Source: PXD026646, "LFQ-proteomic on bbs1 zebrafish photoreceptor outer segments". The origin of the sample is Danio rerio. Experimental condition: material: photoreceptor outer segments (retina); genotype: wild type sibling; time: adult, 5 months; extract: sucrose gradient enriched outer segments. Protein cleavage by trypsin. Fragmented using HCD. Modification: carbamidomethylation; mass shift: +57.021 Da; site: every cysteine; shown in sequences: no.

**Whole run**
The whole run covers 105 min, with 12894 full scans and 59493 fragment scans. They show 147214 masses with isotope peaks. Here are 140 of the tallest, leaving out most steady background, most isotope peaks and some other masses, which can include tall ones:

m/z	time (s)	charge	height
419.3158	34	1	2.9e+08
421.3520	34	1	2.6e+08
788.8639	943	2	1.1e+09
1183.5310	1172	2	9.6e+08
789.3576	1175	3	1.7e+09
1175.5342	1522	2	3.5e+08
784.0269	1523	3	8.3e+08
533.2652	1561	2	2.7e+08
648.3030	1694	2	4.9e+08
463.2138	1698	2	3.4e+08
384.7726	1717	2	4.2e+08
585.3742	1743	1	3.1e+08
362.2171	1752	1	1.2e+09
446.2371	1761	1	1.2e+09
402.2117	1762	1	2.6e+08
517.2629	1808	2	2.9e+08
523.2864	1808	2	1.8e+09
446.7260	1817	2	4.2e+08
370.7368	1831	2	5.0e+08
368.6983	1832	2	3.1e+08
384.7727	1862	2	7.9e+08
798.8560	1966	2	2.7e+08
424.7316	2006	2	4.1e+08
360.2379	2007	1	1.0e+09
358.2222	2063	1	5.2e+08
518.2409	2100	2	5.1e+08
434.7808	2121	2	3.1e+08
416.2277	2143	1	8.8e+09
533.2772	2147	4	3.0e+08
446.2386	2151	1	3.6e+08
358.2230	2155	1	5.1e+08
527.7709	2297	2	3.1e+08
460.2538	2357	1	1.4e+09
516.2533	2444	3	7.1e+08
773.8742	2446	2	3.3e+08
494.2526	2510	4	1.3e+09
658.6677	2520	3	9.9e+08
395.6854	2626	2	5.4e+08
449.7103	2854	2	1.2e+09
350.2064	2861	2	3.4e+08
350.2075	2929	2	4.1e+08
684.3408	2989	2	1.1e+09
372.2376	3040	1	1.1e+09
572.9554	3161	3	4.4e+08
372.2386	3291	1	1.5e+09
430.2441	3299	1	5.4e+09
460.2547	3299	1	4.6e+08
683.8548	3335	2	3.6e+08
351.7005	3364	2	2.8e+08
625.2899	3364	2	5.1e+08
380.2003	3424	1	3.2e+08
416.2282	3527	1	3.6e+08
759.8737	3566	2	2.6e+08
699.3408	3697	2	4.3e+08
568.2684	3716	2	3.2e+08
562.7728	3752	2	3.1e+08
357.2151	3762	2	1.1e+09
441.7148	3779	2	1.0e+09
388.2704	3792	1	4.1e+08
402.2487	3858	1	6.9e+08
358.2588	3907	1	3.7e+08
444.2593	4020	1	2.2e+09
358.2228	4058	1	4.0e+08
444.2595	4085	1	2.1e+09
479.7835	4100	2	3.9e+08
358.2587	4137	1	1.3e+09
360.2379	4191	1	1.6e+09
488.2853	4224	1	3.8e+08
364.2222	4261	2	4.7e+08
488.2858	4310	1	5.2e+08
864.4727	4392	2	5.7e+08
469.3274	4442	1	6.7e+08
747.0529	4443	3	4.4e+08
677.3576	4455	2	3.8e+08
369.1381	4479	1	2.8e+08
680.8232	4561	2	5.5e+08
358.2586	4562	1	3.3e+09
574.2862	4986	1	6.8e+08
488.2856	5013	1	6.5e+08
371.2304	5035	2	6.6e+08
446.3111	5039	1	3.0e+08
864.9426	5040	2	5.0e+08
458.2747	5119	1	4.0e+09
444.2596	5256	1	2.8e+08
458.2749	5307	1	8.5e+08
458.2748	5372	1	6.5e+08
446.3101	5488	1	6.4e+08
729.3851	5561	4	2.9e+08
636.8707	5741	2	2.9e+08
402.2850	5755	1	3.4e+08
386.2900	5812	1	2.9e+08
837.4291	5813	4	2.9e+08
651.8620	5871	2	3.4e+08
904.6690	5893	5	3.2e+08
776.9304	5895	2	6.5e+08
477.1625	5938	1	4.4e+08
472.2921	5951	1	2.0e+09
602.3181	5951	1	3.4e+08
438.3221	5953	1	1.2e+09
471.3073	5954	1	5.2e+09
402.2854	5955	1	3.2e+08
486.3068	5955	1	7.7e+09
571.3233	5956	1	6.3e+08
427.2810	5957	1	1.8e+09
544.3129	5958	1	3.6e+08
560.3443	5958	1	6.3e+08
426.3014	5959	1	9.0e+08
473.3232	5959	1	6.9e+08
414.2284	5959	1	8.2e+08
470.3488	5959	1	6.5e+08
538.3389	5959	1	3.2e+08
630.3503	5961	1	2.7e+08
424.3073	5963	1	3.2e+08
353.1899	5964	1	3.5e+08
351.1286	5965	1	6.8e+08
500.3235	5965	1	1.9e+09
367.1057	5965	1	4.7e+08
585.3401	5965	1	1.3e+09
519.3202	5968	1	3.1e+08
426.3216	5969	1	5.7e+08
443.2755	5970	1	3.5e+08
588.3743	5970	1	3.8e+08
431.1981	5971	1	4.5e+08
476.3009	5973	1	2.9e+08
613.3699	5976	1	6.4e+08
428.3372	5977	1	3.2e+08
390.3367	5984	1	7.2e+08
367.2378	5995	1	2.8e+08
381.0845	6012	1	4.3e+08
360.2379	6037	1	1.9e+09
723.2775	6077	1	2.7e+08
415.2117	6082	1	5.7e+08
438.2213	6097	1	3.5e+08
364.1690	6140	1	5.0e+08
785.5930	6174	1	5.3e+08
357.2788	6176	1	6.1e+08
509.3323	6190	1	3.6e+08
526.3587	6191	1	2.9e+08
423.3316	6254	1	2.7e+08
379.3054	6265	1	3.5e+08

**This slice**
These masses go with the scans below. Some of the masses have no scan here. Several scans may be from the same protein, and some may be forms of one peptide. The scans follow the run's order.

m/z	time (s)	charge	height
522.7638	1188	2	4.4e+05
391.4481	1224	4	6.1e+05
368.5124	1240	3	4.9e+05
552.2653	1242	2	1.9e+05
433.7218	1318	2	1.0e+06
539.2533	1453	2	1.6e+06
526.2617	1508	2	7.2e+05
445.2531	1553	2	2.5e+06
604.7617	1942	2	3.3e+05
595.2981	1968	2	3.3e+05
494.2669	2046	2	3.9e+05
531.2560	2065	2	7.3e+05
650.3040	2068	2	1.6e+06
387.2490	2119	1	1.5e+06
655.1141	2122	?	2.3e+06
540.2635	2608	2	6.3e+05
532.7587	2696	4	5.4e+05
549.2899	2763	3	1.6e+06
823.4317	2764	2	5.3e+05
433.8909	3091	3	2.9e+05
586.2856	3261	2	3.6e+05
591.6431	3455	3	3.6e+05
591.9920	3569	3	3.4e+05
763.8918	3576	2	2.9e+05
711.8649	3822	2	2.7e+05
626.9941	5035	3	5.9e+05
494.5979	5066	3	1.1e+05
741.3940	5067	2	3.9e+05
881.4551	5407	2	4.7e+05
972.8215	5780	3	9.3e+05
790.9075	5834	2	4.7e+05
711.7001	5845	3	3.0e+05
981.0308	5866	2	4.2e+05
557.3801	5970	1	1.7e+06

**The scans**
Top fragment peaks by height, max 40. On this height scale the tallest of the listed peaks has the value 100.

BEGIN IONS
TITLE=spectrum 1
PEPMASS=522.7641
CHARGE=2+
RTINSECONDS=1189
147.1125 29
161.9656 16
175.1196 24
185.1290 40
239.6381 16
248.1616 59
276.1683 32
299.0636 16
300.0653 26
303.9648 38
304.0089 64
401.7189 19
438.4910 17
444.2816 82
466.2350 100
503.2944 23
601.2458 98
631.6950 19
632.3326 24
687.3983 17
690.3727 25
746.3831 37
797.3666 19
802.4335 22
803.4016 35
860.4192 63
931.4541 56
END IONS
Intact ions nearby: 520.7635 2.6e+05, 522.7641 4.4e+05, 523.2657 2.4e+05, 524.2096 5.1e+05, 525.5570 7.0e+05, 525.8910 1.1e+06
First choice: [+42.0106]-AEDKDPVTK
P(correct): 99%
Identified fragments:
147.1125 y1
248.1616 y2
401.7189 y7^2+
444.2816 y4
466.2350 y8^2+
601.2458 b5
687.3983 y6
797.3666 b7
802.4335 y7

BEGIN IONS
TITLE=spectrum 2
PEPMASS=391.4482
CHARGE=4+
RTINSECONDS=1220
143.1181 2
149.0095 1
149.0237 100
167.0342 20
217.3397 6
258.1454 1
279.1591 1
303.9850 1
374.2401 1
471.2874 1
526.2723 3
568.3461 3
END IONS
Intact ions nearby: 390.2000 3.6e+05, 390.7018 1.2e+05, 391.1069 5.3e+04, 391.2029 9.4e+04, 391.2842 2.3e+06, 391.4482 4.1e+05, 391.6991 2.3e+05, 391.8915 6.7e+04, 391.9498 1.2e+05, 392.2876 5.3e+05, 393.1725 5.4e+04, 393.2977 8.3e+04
First choice: EGTFQGHHTPPVQK
P(correct): 60%
Other candidates: other [40%]
Identified fragments:
258.1454 y2-NH3
374.2401 y3
471.2874 y4
568.3461 y5

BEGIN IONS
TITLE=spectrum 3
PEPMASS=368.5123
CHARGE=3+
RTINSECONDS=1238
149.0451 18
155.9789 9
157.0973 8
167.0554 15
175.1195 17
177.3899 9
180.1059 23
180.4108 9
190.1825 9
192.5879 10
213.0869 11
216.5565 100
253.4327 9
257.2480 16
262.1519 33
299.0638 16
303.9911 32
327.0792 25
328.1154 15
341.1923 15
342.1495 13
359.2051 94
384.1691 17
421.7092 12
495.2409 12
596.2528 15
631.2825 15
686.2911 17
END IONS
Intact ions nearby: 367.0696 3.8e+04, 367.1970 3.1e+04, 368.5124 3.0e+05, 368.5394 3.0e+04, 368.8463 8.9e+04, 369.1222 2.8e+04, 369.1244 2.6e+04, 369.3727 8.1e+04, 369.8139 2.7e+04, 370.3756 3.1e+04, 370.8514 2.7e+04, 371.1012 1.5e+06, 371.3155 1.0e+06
First choice: NFRPDDPSR
P(correct): 99%
Identified fragments:
175.1195 y1
180.1059 y3^2+
262.1519 y2
328.1154 internal PDD
341.1923 y3-H2O
359.2051 y3
421.7092 y7^2+
495.2409 y8^2+

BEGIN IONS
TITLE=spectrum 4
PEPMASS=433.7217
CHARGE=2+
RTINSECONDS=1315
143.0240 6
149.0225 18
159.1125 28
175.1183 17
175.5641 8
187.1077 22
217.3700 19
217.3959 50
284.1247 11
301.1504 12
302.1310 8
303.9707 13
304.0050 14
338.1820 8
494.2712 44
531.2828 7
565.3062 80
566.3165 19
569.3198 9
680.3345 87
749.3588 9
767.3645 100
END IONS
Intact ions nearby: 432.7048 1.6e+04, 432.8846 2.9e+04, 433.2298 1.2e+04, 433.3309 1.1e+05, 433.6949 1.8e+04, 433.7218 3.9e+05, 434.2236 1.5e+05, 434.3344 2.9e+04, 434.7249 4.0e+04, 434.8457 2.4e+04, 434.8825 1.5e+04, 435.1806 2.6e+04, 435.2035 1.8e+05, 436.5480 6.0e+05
First choice: VSDAGVYR
P(correct): 99%
Identified fragments:
159.1125 a2
175.1183 y1
187.1077 b2
284.1247 b3-H2O
302.1310 b3
338.1820 y2
494.2712 y4
565.3062 y5
680.3345 y6
749.3588 y7-H2O
767.3645 y7

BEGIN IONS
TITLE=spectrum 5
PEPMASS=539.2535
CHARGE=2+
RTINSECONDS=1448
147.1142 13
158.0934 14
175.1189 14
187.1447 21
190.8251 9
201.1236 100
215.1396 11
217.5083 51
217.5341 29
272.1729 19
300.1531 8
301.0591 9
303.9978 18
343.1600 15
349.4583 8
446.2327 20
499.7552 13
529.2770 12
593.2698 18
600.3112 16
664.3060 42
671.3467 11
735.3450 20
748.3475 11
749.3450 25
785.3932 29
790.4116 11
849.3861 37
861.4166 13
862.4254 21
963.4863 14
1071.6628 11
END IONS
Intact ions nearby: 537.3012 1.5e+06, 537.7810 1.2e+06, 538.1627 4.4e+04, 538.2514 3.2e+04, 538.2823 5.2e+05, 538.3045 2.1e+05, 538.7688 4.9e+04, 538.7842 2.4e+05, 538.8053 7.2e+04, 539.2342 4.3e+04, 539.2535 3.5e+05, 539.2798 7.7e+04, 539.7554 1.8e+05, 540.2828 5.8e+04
First choice: DINAAM[+15.9949]AAER
P(correct): 99%
Identified fragments:
158.0934 y1-NH3
175.1189 y1
201.1236 a2
343.1600 b3
446.2327 y4
593.2698 y5
600.3112 y6-CH4SO
664.3060 y6
671.3467 y7-CH4SO
735.3450 y7
785.3932 y8-CH4SO
849.3861 y8

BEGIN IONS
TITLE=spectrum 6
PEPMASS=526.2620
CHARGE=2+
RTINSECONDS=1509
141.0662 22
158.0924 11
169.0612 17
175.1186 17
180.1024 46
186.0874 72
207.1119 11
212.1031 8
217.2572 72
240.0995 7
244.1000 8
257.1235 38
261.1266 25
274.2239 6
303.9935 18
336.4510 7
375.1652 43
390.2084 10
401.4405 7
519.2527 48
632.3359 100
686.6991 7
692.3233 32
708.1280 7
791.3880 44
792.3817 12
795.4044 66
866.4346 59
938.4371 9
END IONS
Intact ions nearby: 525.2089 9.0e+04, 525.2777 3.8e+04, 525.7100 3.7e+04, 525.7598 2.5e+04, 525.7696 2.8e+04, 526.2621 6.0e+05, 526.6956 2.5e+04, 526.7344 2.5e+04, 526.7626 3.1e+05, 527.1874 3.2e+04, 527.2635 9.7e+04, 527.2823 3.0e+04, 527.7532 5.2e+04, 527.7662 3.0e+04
First choice: ANAYLEQSR
P(correct): 99%
Identified fragments:
158.0924 a2
169.0612 b2-NH3
175.1186 y1
186.0874 b2
240.0995 b3-NH3
257.1235 b3
390.2084 y3
519.2527 y4
632.3359 y5
795.4044 y6
866.4346 y7

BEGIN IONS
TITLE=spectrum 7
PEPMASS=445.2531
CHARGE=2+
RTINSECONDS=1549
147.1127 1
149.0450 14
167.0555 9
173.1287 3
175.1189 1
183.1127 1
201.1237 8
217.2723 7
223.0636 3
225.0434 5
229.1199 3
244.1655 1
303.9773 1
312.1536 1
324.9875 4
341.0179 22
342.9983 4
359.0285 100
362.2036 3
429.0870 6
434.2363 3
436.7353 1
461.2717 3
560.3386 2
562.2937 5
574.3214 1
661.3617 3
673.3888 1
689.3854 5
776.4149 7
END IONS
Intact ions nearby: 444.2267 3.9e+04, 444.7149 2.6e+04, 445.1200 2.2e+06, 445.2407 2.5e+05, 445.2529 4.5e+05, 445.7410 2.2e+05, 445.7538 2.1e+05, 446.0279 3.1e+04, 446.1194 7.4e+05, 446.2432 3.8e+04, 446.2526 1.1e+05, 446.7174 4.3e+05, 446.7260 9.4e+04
First choice: LSEVVGTGK
P(correct): 99%
Identified fragments:
147.1127 y1
173.1287 a2
183.1127 b2-H2O
201.1237 b2
312.1536 b3-H2O
362.2036 y4
436.7353 prec-NH3^2+
461.2717 y5
560.3386 y6
689.3854 y7
776.4149 y8

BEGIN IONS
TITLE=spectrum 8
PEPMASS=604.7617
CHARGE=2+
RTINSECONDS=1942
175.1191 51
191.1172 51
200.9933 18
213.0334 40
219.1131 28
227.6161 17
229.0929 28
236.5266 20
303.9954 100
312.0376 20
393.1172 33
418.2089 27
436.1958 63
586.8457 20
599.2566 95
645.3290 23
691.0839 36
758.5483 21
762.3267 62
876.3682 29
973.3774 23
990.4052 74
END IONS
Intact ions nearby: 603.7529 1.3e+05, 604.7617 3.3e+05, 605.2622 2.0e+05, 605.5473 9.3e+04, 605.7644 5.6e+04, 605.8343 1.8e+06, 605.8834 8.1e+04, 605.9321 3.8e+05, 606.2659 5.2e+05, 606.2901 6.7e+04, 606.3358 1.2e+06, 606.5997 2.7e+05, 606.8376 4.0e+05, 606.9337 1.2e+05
First choice: FANNYYCTR
P(correct): 99%
Identified fragments:
175.1191 y1
191.1172 a2
219.1131 b2
229.0929 internal NN
436.1958 y3
599.2566 y4
762.3267 y5
876.3682 y6
973.3774 y7-NH3
990.4052 y7

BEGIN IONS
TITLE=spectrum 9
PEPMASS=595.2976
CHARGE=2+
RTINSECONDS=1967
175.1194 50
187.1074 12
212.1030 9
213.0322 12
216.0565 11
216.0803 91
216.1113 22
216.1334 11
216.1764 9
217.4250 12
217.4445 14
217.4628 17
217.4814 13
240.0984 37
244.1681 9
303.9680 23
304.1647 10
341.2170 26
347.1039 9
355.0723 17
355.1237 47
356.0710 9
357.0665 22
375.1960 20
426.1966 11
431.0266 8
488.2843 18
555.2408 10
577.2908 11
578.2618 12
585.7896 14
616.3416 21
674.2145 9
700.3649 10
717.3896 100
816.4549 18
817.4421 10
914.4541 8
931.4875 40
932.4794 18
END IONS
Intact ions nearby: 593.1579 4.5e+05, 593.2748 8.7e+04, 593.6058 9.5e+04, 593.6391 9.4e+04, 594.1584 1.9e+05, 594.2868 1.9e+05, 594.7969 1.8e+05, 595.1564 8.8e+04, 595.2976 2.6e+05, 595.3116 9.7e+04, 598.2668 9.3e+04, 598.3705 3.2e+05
First choice: EQDVTQLAER with an M+1 precursor
P(correct): 99%
Identified fragments:
175.1194 y1
240.0984 b2-H2O
304.1647 y2
355.1237 b3-H2O
375.1960 y3
488.2843 y4
555.2408 b5-H2O
585.7896 prec-H2O^2+
616.3416 y5
700.3649 y6-NH3
717.3896 y6
816.4549 y7
914.4541 y8-NH3
931.4875 y8

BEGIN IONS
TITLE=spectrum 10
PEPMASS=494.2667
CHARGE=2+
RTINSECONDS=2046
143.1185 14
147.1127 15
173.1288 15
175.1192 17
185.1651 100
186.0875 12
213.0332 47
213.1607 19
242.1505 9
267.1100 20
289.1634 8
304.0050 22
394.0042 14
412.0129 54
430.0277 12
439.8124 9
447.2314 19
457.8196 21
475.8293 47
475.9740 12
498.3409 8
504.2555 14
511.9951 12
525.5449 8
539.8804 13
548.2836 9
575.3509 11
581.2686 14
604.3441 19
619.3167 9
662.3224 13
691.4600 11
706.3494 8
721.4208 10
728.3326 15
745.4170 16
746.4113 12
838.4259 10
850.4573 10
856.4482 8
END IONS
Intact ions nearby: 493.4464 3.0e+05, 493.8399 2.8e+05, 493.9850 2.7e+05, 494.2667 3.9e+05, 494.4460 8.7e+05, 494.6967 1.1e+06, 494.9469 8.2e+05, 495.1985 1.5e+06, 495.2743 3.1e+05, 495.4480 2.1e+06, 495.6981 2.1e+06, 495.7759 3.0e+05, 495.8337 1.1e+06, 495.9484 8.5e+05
First choice: HETAAAFLK
P(correct): 80%
Other candidates: other [20%]
Identified fragments:
147.1127 y1
267.1100 b2
581.2686 b6
721.4208 y7
728.3326 b7
850.4573 y8

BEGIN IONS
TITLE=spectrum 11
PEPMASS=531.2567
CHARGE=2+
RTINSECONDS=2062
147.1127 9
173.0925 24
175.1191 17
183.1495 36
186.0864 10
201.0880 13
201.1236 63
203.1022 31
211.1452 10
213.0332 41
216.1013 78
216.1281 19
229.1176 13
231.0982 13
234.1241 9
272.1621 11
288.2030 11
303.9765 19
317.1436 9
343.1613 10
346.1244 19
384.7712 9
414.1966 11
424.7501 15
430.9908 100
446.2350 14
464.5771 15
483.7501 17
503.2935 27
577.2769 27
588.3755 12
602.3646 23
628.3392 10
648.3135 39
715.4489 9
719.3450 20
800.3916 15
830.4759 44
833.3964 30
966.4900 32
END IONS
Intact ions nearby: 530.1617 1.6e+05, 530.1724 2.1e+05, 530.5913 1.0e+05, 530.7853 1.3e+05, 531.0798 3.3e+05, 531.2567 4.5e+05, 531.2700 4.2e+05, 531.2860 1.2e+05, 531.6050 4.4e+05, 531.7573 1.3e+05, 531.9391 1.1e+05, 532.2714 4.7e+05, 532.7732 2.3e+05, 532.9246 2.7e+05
Against scan 5, the neutral mass is about 15.99 Da lighter. The peaks in common include scan 5's b3, y1 and y4. Shifted by that mass: scan 5's y5 to 577.2769, y6 to 648.3135, y7 to 719.3450, y8 to 833.3964.
First choice: DINAAMAAER
P(correct): 99%
Identified fragments:
175.1191 y1
201.1236 a2
229.1176 b2
343.1613 b3
414.1966 b4
446.2350 y4
577.2769 y5
648.3135 y6
719.3450 y7
833.3964 y8

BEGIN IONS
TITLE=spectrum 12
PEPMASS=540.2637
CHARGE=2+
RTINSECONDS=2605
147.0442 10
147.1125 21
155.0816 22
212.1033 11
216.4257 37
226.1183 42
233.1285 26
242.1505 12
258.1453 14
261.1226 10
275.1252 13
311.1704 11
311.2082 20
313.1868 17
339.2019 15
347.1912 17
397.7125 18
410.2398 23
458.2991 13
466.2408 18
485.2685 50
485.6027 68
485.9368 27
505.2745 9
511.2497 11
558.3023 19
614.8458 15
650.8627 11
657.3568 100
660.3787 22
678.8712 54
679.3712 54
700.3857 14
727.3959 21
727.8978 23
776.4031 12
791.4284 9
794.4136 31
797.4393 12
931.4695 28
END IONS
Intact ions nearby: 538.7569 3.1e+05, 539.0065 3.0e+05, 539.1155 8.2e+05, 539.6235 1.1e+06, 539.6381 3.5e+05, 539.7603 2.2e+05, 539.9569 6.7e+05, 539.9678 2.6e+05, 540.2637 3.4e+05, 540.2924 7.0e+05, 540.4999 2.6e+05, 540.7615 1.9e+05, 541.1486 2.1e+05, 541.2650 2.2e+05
First choice: CQDFAPTLK
P(correct): 50%
Other candidates: other [50%]
Identified fragments:
147.1125 y1
458.2991 y4
791.4284 y7

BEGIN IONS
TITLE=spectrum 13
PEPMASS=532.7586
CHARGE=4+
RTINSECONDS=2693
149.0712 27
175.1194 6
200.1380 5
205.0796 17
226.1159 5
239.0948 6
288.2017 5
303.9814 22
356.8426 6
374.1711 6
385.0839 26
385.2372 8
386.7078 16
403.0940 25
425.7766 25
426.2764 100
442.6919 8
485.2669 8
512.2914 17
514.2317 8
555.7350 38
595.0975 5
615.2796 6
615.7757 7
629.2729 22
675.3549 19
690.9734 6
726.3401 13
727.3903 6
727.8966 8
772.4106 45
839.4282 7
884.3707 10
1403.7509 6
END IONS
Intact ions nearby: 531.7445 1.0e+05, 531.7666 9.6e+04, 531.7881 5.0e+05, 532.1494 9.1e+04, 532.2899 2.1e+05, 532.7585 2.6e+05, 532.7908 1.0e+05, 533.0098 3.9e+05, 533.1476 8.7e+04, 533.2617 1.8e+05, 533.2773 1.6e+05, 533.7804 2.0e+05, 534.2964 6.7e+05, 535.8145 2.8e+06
First choice: SQHHHEQPEFVPYSHLR
P(correct): 99%
Identified fragments:
175.1194 y1
288.2017 y2
374.1711 internal PEF
386.7078 y6^2+
442.6919 b7^2+
512.2914 y4
555.7350 b9^2+
629.2729 b10^2+
675.3549 y5
772.4106 y6
884.3707 b7

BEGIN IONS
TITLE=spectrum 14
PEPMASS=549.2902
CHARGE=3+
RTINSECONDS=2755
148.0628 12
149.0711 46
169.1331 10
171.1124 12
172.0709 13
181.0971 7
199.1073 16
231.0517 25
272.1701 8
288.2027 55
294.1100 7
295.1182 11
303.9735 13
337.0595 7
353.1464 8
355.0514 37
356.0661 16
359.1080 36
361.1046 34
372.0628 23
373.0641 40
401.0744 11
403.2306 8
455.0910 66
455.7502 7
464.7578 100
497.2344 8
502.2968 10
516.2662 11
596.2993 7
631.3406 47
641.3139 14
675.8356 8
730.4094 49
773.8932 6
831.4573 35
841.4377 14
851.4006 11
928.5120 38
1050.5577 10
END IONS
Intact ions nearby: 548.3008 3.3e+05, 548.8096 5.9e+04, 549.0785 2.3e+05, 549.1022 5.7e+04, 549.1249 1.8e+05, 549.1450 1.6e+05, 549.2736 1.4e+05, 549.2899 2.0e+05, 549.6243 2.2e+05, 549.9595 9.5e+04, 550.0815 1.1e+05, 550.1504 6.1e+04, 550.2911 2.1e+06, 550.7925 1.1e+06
First choice: VPVGDQPADIEHQIK
P(correct): 60%
Other candidates: other [40%]
Identified fragments:
169.1331 a2
516.2662 y14^3+
596.2993 b6
675.8356 y12^2+
773.8932 y14^2+
1050.5577 y9

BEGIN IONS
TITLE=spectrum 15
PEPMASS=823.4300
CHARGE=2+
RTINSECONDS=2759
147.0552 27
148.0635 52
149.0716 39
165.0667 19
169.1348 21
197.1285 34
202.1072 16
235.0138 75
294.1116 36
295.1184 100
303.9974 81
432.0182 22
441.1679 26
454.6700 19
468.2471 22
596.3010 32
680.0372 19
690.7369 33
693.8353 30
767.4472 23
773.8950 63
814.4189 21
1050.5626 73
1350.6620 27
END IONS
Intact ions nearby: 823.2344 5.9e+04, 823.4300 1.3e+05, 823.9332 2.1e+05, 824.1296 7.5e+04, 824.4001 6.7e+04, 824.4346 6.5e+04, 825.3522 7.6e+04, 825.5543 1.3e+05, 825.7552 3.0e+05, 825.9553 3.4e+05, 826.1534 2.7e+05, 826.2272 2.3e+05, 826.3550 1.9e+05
First choice: VPVGDQPADIEHQIK
P(correct): 99%
Identified fragments:
169.1348 a2
197.1285 b2
468.2471 b5
596.3010 b6
693.8353 b13^2+
767.4472 y6
773.8950 y14^2+
814.4189 prec-H2O^2+
1050.5626 y9
1350.6620 y12

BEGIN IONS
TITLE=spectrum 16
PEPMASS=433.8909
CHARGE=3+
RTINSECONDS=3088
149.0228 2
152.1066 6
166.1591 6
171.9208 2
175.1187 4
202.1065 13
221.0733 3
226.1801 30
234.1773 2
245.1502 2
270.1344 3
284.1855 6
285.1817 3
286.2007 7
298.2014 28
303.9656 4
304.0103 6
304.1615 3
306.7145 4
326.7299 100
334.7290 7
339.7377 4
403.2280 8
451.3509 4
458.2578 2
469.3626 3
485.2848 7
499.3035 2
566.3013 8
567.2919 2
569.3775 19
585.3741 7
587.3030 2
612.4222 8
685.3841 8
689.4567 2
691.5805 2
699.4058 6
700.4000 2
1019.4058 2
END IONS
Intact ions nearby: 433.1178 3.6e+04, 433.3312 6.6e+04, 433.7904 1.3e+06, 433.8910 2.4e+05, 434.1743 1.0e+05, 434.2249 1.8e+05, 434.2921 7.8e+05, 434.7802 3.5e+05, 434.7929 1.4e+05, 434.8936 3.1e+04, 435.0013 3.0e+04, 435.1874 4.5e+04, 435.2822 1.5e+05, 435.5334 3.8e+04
First choice: KLTDEFYVER
P(correct): 90%
Identified fragments:
175.1187 y1
304.1615 y2
403.2280 y3
458.2578 b4
566.3013 y4
587.3030 b5

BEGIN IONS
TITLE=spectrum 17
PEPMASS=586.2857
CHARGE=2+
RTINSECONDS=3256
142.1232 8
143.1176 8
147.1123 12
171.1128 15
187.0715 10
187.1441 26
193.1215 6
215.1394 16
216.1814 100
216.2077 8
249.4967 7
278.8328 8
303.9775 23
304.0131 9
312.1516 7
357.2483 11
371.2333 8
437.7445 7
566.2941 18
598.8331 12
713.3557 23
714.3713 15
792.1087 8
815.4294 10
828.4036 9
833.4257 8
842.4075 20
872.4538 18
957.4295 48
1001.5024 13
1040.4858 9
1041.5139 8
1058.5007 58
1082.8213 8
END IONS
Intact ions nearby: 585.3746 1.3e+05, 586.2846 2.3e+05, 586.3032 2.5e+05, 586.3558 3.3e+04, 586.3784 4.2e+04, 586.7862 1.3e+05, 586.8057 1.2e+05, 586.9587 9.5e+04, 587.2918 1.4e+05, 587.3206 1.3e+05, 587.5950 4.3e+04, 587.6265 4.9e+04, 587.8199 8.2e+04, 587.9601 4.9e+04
First choice: LTDEFYVER
P(correct): 90%
Identified fragments:
187.1441 a2
215.1394 b2
312.1516 b3-H2O
566.2941 y4
713.3557 y5
842.4075 y6
957.4295 y7
1040.4858 y8-H2O

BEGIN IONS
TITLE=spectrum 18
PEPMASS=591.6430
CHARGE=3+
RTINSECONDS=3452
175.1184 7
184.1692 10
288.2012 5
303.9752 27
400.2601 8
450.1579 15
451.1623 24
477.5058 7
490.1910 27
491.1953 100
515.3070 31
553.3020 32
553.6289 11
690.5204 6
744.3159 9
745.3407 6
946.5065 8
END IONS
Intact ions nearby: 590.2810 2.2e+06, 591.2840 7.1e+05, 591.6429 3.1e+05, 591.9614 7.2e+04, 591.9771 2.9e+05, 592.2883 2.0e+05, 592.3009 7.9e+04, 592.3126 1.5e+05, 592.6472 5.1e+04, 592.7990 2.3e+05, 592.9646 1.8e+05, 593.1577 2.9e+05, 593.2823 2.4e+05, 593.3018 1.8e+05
First choice: DRDELDTEREIILR
P(correct): 90%
Identified fragments:
175.1184 y1
288.2012 y2
400.2601 y6^2+
515.3070 y8^2+
553.3020 y13^3+
744.3159 b6

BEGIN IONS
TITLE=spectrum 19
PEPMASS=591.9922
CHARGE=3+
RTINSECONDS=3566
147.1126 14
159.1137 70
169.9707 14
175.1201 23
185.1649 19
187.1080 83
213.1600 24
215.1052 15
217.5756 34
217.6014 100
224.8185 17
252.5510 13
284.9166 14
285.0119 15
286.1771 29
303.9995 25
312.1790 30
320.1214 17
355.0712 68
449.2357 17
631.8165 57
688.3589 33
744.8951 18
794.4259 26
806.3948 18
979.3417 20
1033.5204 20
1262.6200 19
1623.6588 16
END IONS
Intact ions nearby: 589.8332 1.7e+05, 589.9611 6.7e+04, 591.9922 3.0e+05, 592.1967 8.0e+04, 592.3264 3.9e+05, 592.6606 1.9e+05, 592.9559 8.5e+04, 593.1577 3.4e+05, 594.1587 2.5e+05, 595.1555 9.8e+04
First choice: SVVIITQNIDELHHR
P(correct): 99%
Identified fragments:
159.1137 a2
175.1201 y1
185.1649 internal VI-CO
187.1080 b2
213.1600 internal VI
286.1771 b3
312.1790 y2
449.2357 y3
631.8165 y10^2+
688.3589 y11^2+
744.8951 y12^2+
794.4259 y13^2+
806.3948 y6
1033.5204 y8
1262.6200 y10

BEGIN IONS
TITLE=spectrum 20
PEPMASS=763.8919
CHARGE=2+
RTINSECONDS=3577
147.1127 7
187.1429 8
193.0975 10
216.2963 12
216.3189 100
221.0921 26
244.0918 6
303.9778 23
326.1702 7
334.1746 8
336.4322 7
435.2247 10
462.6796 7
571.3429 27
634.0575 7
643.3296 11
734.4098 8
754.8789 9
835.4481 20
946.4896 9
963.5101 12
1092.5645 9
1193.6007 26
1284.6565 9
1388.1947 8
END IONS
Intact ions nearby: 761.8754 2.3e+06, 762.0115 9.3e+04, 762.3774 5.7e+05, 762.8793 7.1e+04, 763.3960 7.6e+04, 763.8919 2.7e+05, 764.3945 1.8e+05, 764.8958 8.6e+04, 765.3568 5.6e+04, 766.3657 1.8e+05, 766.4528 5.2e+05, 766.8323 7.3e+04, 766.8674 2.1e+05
First choice: GYLTEQTYPEVVK
P(correct): 99%
Identified fragments:
147.1127 y1
193.0975 a2
221.0921 b2
326.1702 internal PEV
334.1746 b3
435.2247 b4
571.3429 y5
734.4098 y6
754.8789 prec-H2O^2+
835.4481 y7
946.4896 y8-NH3
963.5101 y8
1092.5645 y9
1193.6007 y10

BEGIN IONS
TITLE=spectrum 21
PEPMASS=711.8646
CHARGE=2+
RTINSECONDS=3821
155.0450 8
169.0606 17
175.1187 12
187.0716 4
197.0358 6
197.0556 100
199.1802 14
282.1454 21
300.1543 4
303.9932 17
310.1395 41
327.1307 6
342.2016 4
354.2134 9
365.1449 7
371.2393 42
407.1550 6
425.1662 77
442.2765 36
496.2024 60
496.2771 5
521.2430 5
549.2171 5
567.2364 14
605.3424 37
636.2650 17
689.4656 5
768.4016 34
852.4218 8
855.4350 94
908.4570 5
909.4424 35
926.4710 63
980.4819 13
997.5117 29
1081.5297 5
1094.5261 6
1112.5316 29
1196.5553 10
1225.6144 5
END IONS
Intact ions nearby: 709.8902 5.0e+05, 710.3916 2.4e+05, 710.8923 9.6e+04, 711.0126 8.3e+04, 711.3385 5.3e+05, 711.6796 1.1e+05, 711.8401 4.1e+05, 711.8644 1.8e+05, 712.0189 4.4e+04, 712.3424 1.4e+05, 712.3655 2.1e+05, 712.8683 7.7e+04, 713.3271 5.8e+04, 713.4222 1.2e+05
First choice: LLDTAGGTGDISFR
P(correct): 90%
Identified fragments:
175.1187 y1
199.1802 a2
342.2016 b3
496.2771 b5-H2O
852.4218 y8
909.4424 y9
980.4819 y10
1081.5297 y11
1196.5553 y12

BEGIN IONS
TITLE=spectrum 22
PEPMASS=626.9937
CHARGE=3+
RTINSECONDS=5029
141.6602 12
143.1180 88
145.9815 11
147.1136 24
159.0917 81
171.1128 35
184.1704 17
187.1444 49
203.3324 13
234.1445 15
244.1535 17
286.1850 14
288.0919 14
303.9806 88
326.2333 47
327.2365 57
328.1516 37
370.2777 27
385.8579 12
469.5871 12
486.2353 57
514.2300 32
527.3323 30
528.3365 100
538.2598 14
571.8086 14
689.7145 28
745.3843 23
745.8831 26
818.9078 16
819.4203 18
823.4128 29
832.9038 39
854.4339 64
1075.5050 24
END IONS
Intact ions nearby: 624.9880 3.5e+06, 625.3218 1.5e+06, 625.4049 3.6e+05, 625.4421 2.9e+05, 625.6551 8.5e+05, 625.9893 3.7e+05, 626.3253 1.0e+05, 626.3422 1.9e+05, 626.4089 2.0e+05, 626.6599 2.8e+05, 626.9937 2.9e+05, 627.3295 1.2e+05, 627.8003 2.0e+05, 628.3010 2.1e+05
First choice: AVAFSITLHDPSEYLSK with an M+1 precursor
P(correct): 90%
Identified fragments:
143.1180 a2
147.1136 y1
171.1128 b2
234.1445 y2
538.2598 y9^2+
745.3843 y13^2+
745.8831 y13^2+ isotope
818.9078 y14^2+
823.4128 y7
854.4339 y15^2+
1075.5050 y9

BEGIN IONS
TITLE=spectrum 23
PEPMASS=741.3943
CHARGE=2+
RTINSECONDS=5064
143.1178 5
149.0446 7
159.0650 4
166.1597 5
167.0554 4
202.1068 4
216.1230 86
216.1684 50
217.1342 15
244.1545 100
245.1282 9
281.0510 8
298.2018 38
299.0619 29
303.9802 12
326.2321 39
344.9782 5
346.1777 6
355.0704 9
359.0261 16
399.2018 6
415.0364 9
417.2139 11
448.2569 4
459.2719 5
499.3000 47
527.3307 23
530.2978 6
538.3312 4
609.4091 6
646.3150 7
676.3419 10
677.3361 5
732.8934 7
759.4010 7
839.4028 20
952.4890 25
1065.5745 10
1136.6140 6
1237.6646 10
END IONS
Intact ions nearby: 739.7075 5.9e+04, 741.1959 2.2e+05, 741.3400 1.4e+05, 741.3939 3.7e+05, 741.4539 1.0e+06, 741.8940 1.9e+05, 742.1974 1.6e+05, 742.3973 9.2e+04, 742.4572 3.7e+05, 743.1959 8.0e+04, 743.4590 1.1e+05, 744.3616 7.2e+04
First choice: PFTAILYGNGPGFK
P(correct): 99%
Identified fragments:
217.1342 a2
245.1282 b2
346.1777 b3
399.2018 b4-H2O
417.2139 b4
448.2569 y4
530.2978 b5
676.3419 y7
839.4028 y8
952.4890 y9
1065.5745 y10
1136.6140 y11
1237.6646 y12

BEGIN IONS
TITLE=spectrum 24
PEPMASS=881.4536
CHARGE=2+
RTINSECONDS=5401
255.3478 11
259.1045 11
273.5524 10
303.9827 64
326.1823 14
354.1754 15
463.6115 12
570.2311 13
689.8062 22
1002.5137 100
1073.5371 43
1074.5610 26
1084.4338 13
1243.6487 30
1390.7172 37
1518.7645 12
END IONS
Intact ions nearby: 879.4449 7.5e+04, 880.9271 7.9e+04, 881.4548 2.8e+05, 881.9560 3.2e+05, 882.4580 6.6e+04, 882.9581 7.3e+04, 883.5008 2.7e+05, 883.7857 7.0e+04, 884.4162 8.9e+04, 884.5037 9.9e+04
First choice: GNSIFGLAPTLSDVDQK
P(correct): 90%
Identified fragments:
259.1045 b3
354.1754 b4-H2O
1002.5137 y9
1073.5371 y10
1243.6487 y12
1390.7172 y13

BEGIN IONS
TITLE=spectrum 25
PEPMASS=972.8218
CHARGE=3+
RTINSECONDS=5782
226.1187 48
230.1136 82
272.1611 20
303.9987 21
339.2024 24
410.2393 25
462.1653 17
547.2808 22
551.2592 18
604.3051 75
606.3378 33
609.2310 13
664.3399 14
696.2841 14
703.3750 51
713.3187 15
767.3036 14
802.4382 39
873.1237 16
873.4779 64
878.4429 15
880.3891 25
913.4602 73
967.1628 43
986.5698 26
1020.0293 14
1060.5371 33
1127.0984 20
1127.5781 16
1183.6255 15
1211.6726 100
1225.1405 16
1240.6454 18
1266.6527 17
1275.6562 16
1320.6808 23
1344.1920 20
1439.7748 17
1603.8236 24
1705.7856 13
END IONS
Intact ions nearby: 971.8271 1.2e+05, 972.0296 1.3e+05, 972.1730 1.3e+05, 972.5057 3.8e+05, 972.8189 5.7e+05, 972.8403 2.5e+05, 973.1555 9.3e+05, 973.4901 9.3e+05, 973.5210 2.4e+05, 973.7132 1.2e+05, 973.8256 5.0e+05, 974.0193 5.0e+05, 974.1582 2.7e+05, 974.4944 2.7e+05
First choice: M[+15.9949]QDAFSAIGQNANLDLPQIAVVGGQSAGK
P(correct): 90%
Identified fragments:
226.1187 internal PQ
272.1611 internal SAI
339.2024 internal LPQ
410.2393 internal PQIA
462.1653 b4
547.2808 y6
604.3051 y7
606.3378 y13^2+
609.2310 b5
703.3750 y8
767.3036 b7
802.4382 y9
873.4779 y10
880.3891 b8
967.1628 prec-NH3^3+
986.5698 y11
1211.6726 y13
1439.7748 y15
1705.7856 b16

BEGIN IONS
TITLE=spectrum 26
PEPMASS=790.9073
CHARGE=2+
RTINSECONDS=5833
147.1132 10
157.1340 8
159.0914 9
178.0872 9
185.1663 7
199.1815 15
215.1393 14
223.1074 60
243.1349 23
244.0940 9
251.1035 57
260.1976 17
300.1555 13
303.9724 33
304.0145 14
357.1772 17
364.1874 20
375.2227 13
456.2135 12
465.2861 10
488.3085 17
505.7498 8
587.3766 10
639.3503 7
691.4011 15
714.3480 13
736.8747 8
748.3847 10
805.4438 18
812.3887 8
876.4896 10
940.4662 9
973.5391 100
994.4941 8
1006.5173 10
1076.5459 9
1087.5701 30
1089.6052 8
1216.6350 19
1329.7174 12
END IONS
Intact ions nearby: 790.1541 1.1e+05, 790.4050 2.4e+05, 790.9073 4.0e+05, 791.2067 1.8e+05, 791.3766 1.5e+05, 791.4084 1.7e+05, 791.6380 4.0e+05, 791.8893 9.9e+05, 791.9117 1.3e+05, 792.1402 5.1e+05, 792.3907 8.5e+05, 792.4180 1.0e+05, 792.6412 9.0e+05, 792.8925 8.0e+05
First choice: SYLENPASMVLDLK with an M+1 precursor
P(correct): 99%
Identified fragments:
147.1132 y1
215.1393 internal LE-CO
223.1074 a2
243.1349 internal LE
244.0940 internal EN
251.1035 b2
260.1976 y2
357.1772 internal LEN
364.1874 b3
375.2227 y3
488.3085 y4
587.3766 y5
805.4438 y7
876.4896 y8
973.5391 y9
1216.6350 y11
1329.7174 y12

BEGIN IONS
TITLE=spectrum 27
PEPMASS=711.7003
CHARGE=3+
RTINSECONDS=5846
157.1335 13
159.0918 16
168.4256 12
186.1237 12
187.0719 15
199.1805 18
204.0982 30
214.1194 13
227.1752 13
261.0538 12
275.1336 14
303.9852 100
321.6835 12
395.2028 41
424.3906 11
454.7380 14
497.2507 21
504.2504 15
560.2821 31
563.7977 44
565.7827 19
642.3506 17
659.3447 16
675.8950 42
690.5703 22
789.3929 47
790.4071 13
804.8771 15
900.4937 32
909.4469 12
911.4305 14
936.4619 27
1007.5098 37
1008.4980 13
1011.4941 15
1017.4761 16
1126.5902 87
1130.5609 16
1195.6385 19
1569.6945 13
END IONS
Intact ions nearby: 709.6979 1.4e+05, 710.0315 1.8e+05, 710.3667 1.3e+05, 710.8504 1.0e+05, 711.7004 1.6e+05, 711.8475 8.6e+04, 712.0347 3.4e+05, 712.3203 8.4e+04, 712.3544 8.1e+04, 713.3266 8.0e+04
First choice: VPGFIQM[+15.9949]FAPEGALVFHEK
P(correct): 90%
Identified fragments:
187.0719 internal EG
395.2028 y3-H2O
560.2821 y4
563.7977 y10^2+
659.3447 y5
789.3929 b7
900.4937 y8
936.4619 b8
1007.5098 b9
1008.4980 y18-H2O^2+
1126.5902 y10

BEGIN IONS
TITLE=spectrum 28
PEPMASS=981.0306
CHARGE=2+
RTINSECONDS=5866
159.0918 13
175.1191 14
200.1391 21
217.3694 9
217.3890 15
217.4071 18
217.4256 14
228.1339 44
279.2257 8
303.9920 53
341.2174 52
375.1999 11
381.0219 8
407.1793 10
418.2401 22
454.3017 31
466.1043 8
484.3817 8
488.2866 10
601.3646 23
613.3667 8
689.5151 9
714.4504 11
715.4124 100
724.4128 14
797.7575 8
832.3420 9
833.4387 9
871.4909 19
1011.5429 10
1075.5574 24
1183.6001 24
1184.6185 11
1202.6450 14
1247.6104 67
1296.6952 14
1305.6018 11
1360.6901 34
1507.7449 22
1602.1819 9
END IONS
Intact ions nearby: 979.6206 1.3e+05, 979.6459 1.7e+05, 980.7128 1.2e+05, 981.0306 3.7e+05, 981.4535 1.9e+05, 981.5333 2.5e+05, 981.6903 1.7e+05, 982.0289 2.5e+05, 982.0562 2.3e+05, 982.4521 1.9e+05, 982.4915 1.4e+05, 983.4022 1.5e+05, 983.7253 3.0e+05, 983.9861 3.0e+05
First choice: NIILFLGDGM[+15.9949]GVPTVTAAR
P(correct): 99%
Identified fragments:
175.1191 y1
200.1391 a2
228.1339 b2
341.2174 b3
418.2401 y4
454.3017 b4
601.3646 b5
714.4504 b6
715.4124 y7
871.4909 y9
1075.5574 y11
1183.6001 y13-CH4SO
1247.6104 y13
1296.6952 y14-CH4SO
1360.6901 y14
1507.7449 y15

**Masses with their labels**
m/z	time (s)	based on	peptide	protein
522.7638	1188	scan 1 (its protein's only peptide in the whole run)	[+42.0106]-AEDKDPVTK	slc35a4 (rests on one peptide)
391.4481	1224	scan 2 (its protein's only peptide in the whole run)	EGTFQGHHTPPVQK (uncertain)	mt-co3, if the peptide is right (rests on one peptide)
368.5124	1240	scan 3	NFRPDDPSR	dnm1a
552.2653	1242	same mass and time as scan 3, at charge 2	NFRPDDPSR	dnm1a
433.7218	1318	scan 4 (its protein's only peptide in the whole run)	VSDAGVYR	Uncharacterized protein LOC792578 (A4JYS5) (rests on one peptide)
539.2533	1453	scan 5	DINAAM[+15.9949]AAER	dnm1a
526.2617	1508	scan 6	ANAYLEQSR	afp4
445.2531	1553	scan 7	LSEVVGTGK	dbt
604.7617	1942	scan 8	FANNYYCTR	ndufa7
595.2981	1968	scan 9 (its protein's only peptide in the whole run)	EQDVTQLAER with an M+1 precursor	eps8a (rests on one peptide)
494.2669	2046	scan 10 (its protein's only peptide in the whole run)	HETAAAFLK (uncertain)	nploc4, if the peptide is right (rests on one peptide)
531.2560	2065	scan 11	DINAAMAAER	dnm1a
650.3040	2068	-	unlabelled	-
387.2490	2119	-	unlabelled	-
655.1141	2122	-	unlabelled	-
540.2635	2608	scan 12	CQDFAPTLK (uncertain)	nxnl1, if the peptide is right
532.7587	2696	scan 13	SQHHHEQPEFVPYSHLR	cox6a1
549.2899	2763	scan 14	VPVGDQPADIEHQIK (uncertain)	dnm1a, if the peptide is right
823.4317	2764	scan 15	VPVGDQPADIEHQIK	dnm1a
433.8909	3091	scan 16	KLTDEFYVER	nxnl1
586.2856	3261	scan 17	LTDEFYVER	nxnl1
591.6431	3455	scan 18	DRDELDTEREIILR	nxnl1
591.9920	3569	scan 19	SVVIITQNIDELHHR	sirt5
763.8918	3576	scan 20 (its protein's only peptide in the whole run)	GYLTEQTYPEVVK	ppp2r5ea (rests on one peptide)
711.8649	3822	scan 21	LLDTAGGTGDISFR	coq5
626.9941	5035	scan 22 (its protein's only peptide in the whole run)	AVAFSITLHDPSEYLSK with an M+1 precursor	pmelb (rests on one peptide)
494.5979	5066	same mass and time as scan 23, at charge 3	PFTAILYGNGPGFK	alpl
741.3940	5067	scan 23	PFTAILYGNGPGFK	alpl
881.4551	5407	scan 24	GNSIFGLAPTLSDVDQK	alpl
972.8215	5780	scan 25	M[+15.9949]QDAFSAIGQNANLDLPQIAVVGGQSAGK	dnm1a
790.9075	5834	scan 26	SYLENPASMVLDLK with an M+1 precursor	dbt
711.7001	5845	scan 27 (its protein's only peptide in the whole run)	VPGFIQM[+15.9949]FAPEGALVFHEK	pitpnbl (rests on one peptide)
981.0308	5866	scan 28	NIILFLGDGM[+15.9949]GVPTVTAAR	alpl
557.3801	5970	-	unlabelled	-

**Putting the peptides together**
- Scans 3, 5, 11, 15 and 25: 4 peptides of dynamin GTPase (dnm1a, A0A8M9Q2T8). These scans cover residues 16-44, 143-157, 247-256 and 316-324 of its 852 residues. Scan 14 may belong here too.
- Scans 7 and 26: 2 peptides of Dihydrolipoamide acetyltransferase component of pyruvate dehydrogenase complex (dbt, Q5BKV3). These scans cover residues 189-197 and 480-493 of its 493 residues.
- Scans 16, 17 and 18: 3 peptides of Nucleoredoxin-like protein 1 (nxnl1, A5PMF7). These scans cover residues 16-29 and 60-69 of its 215 residues. Scan 12 may belong here too.
- Scans 23, 24 and 28: 3 peptides of Alkaline phosphatase (alpl, F1Q5B5). These scans cover residues 90-108 and 428-458 of its 561 residues.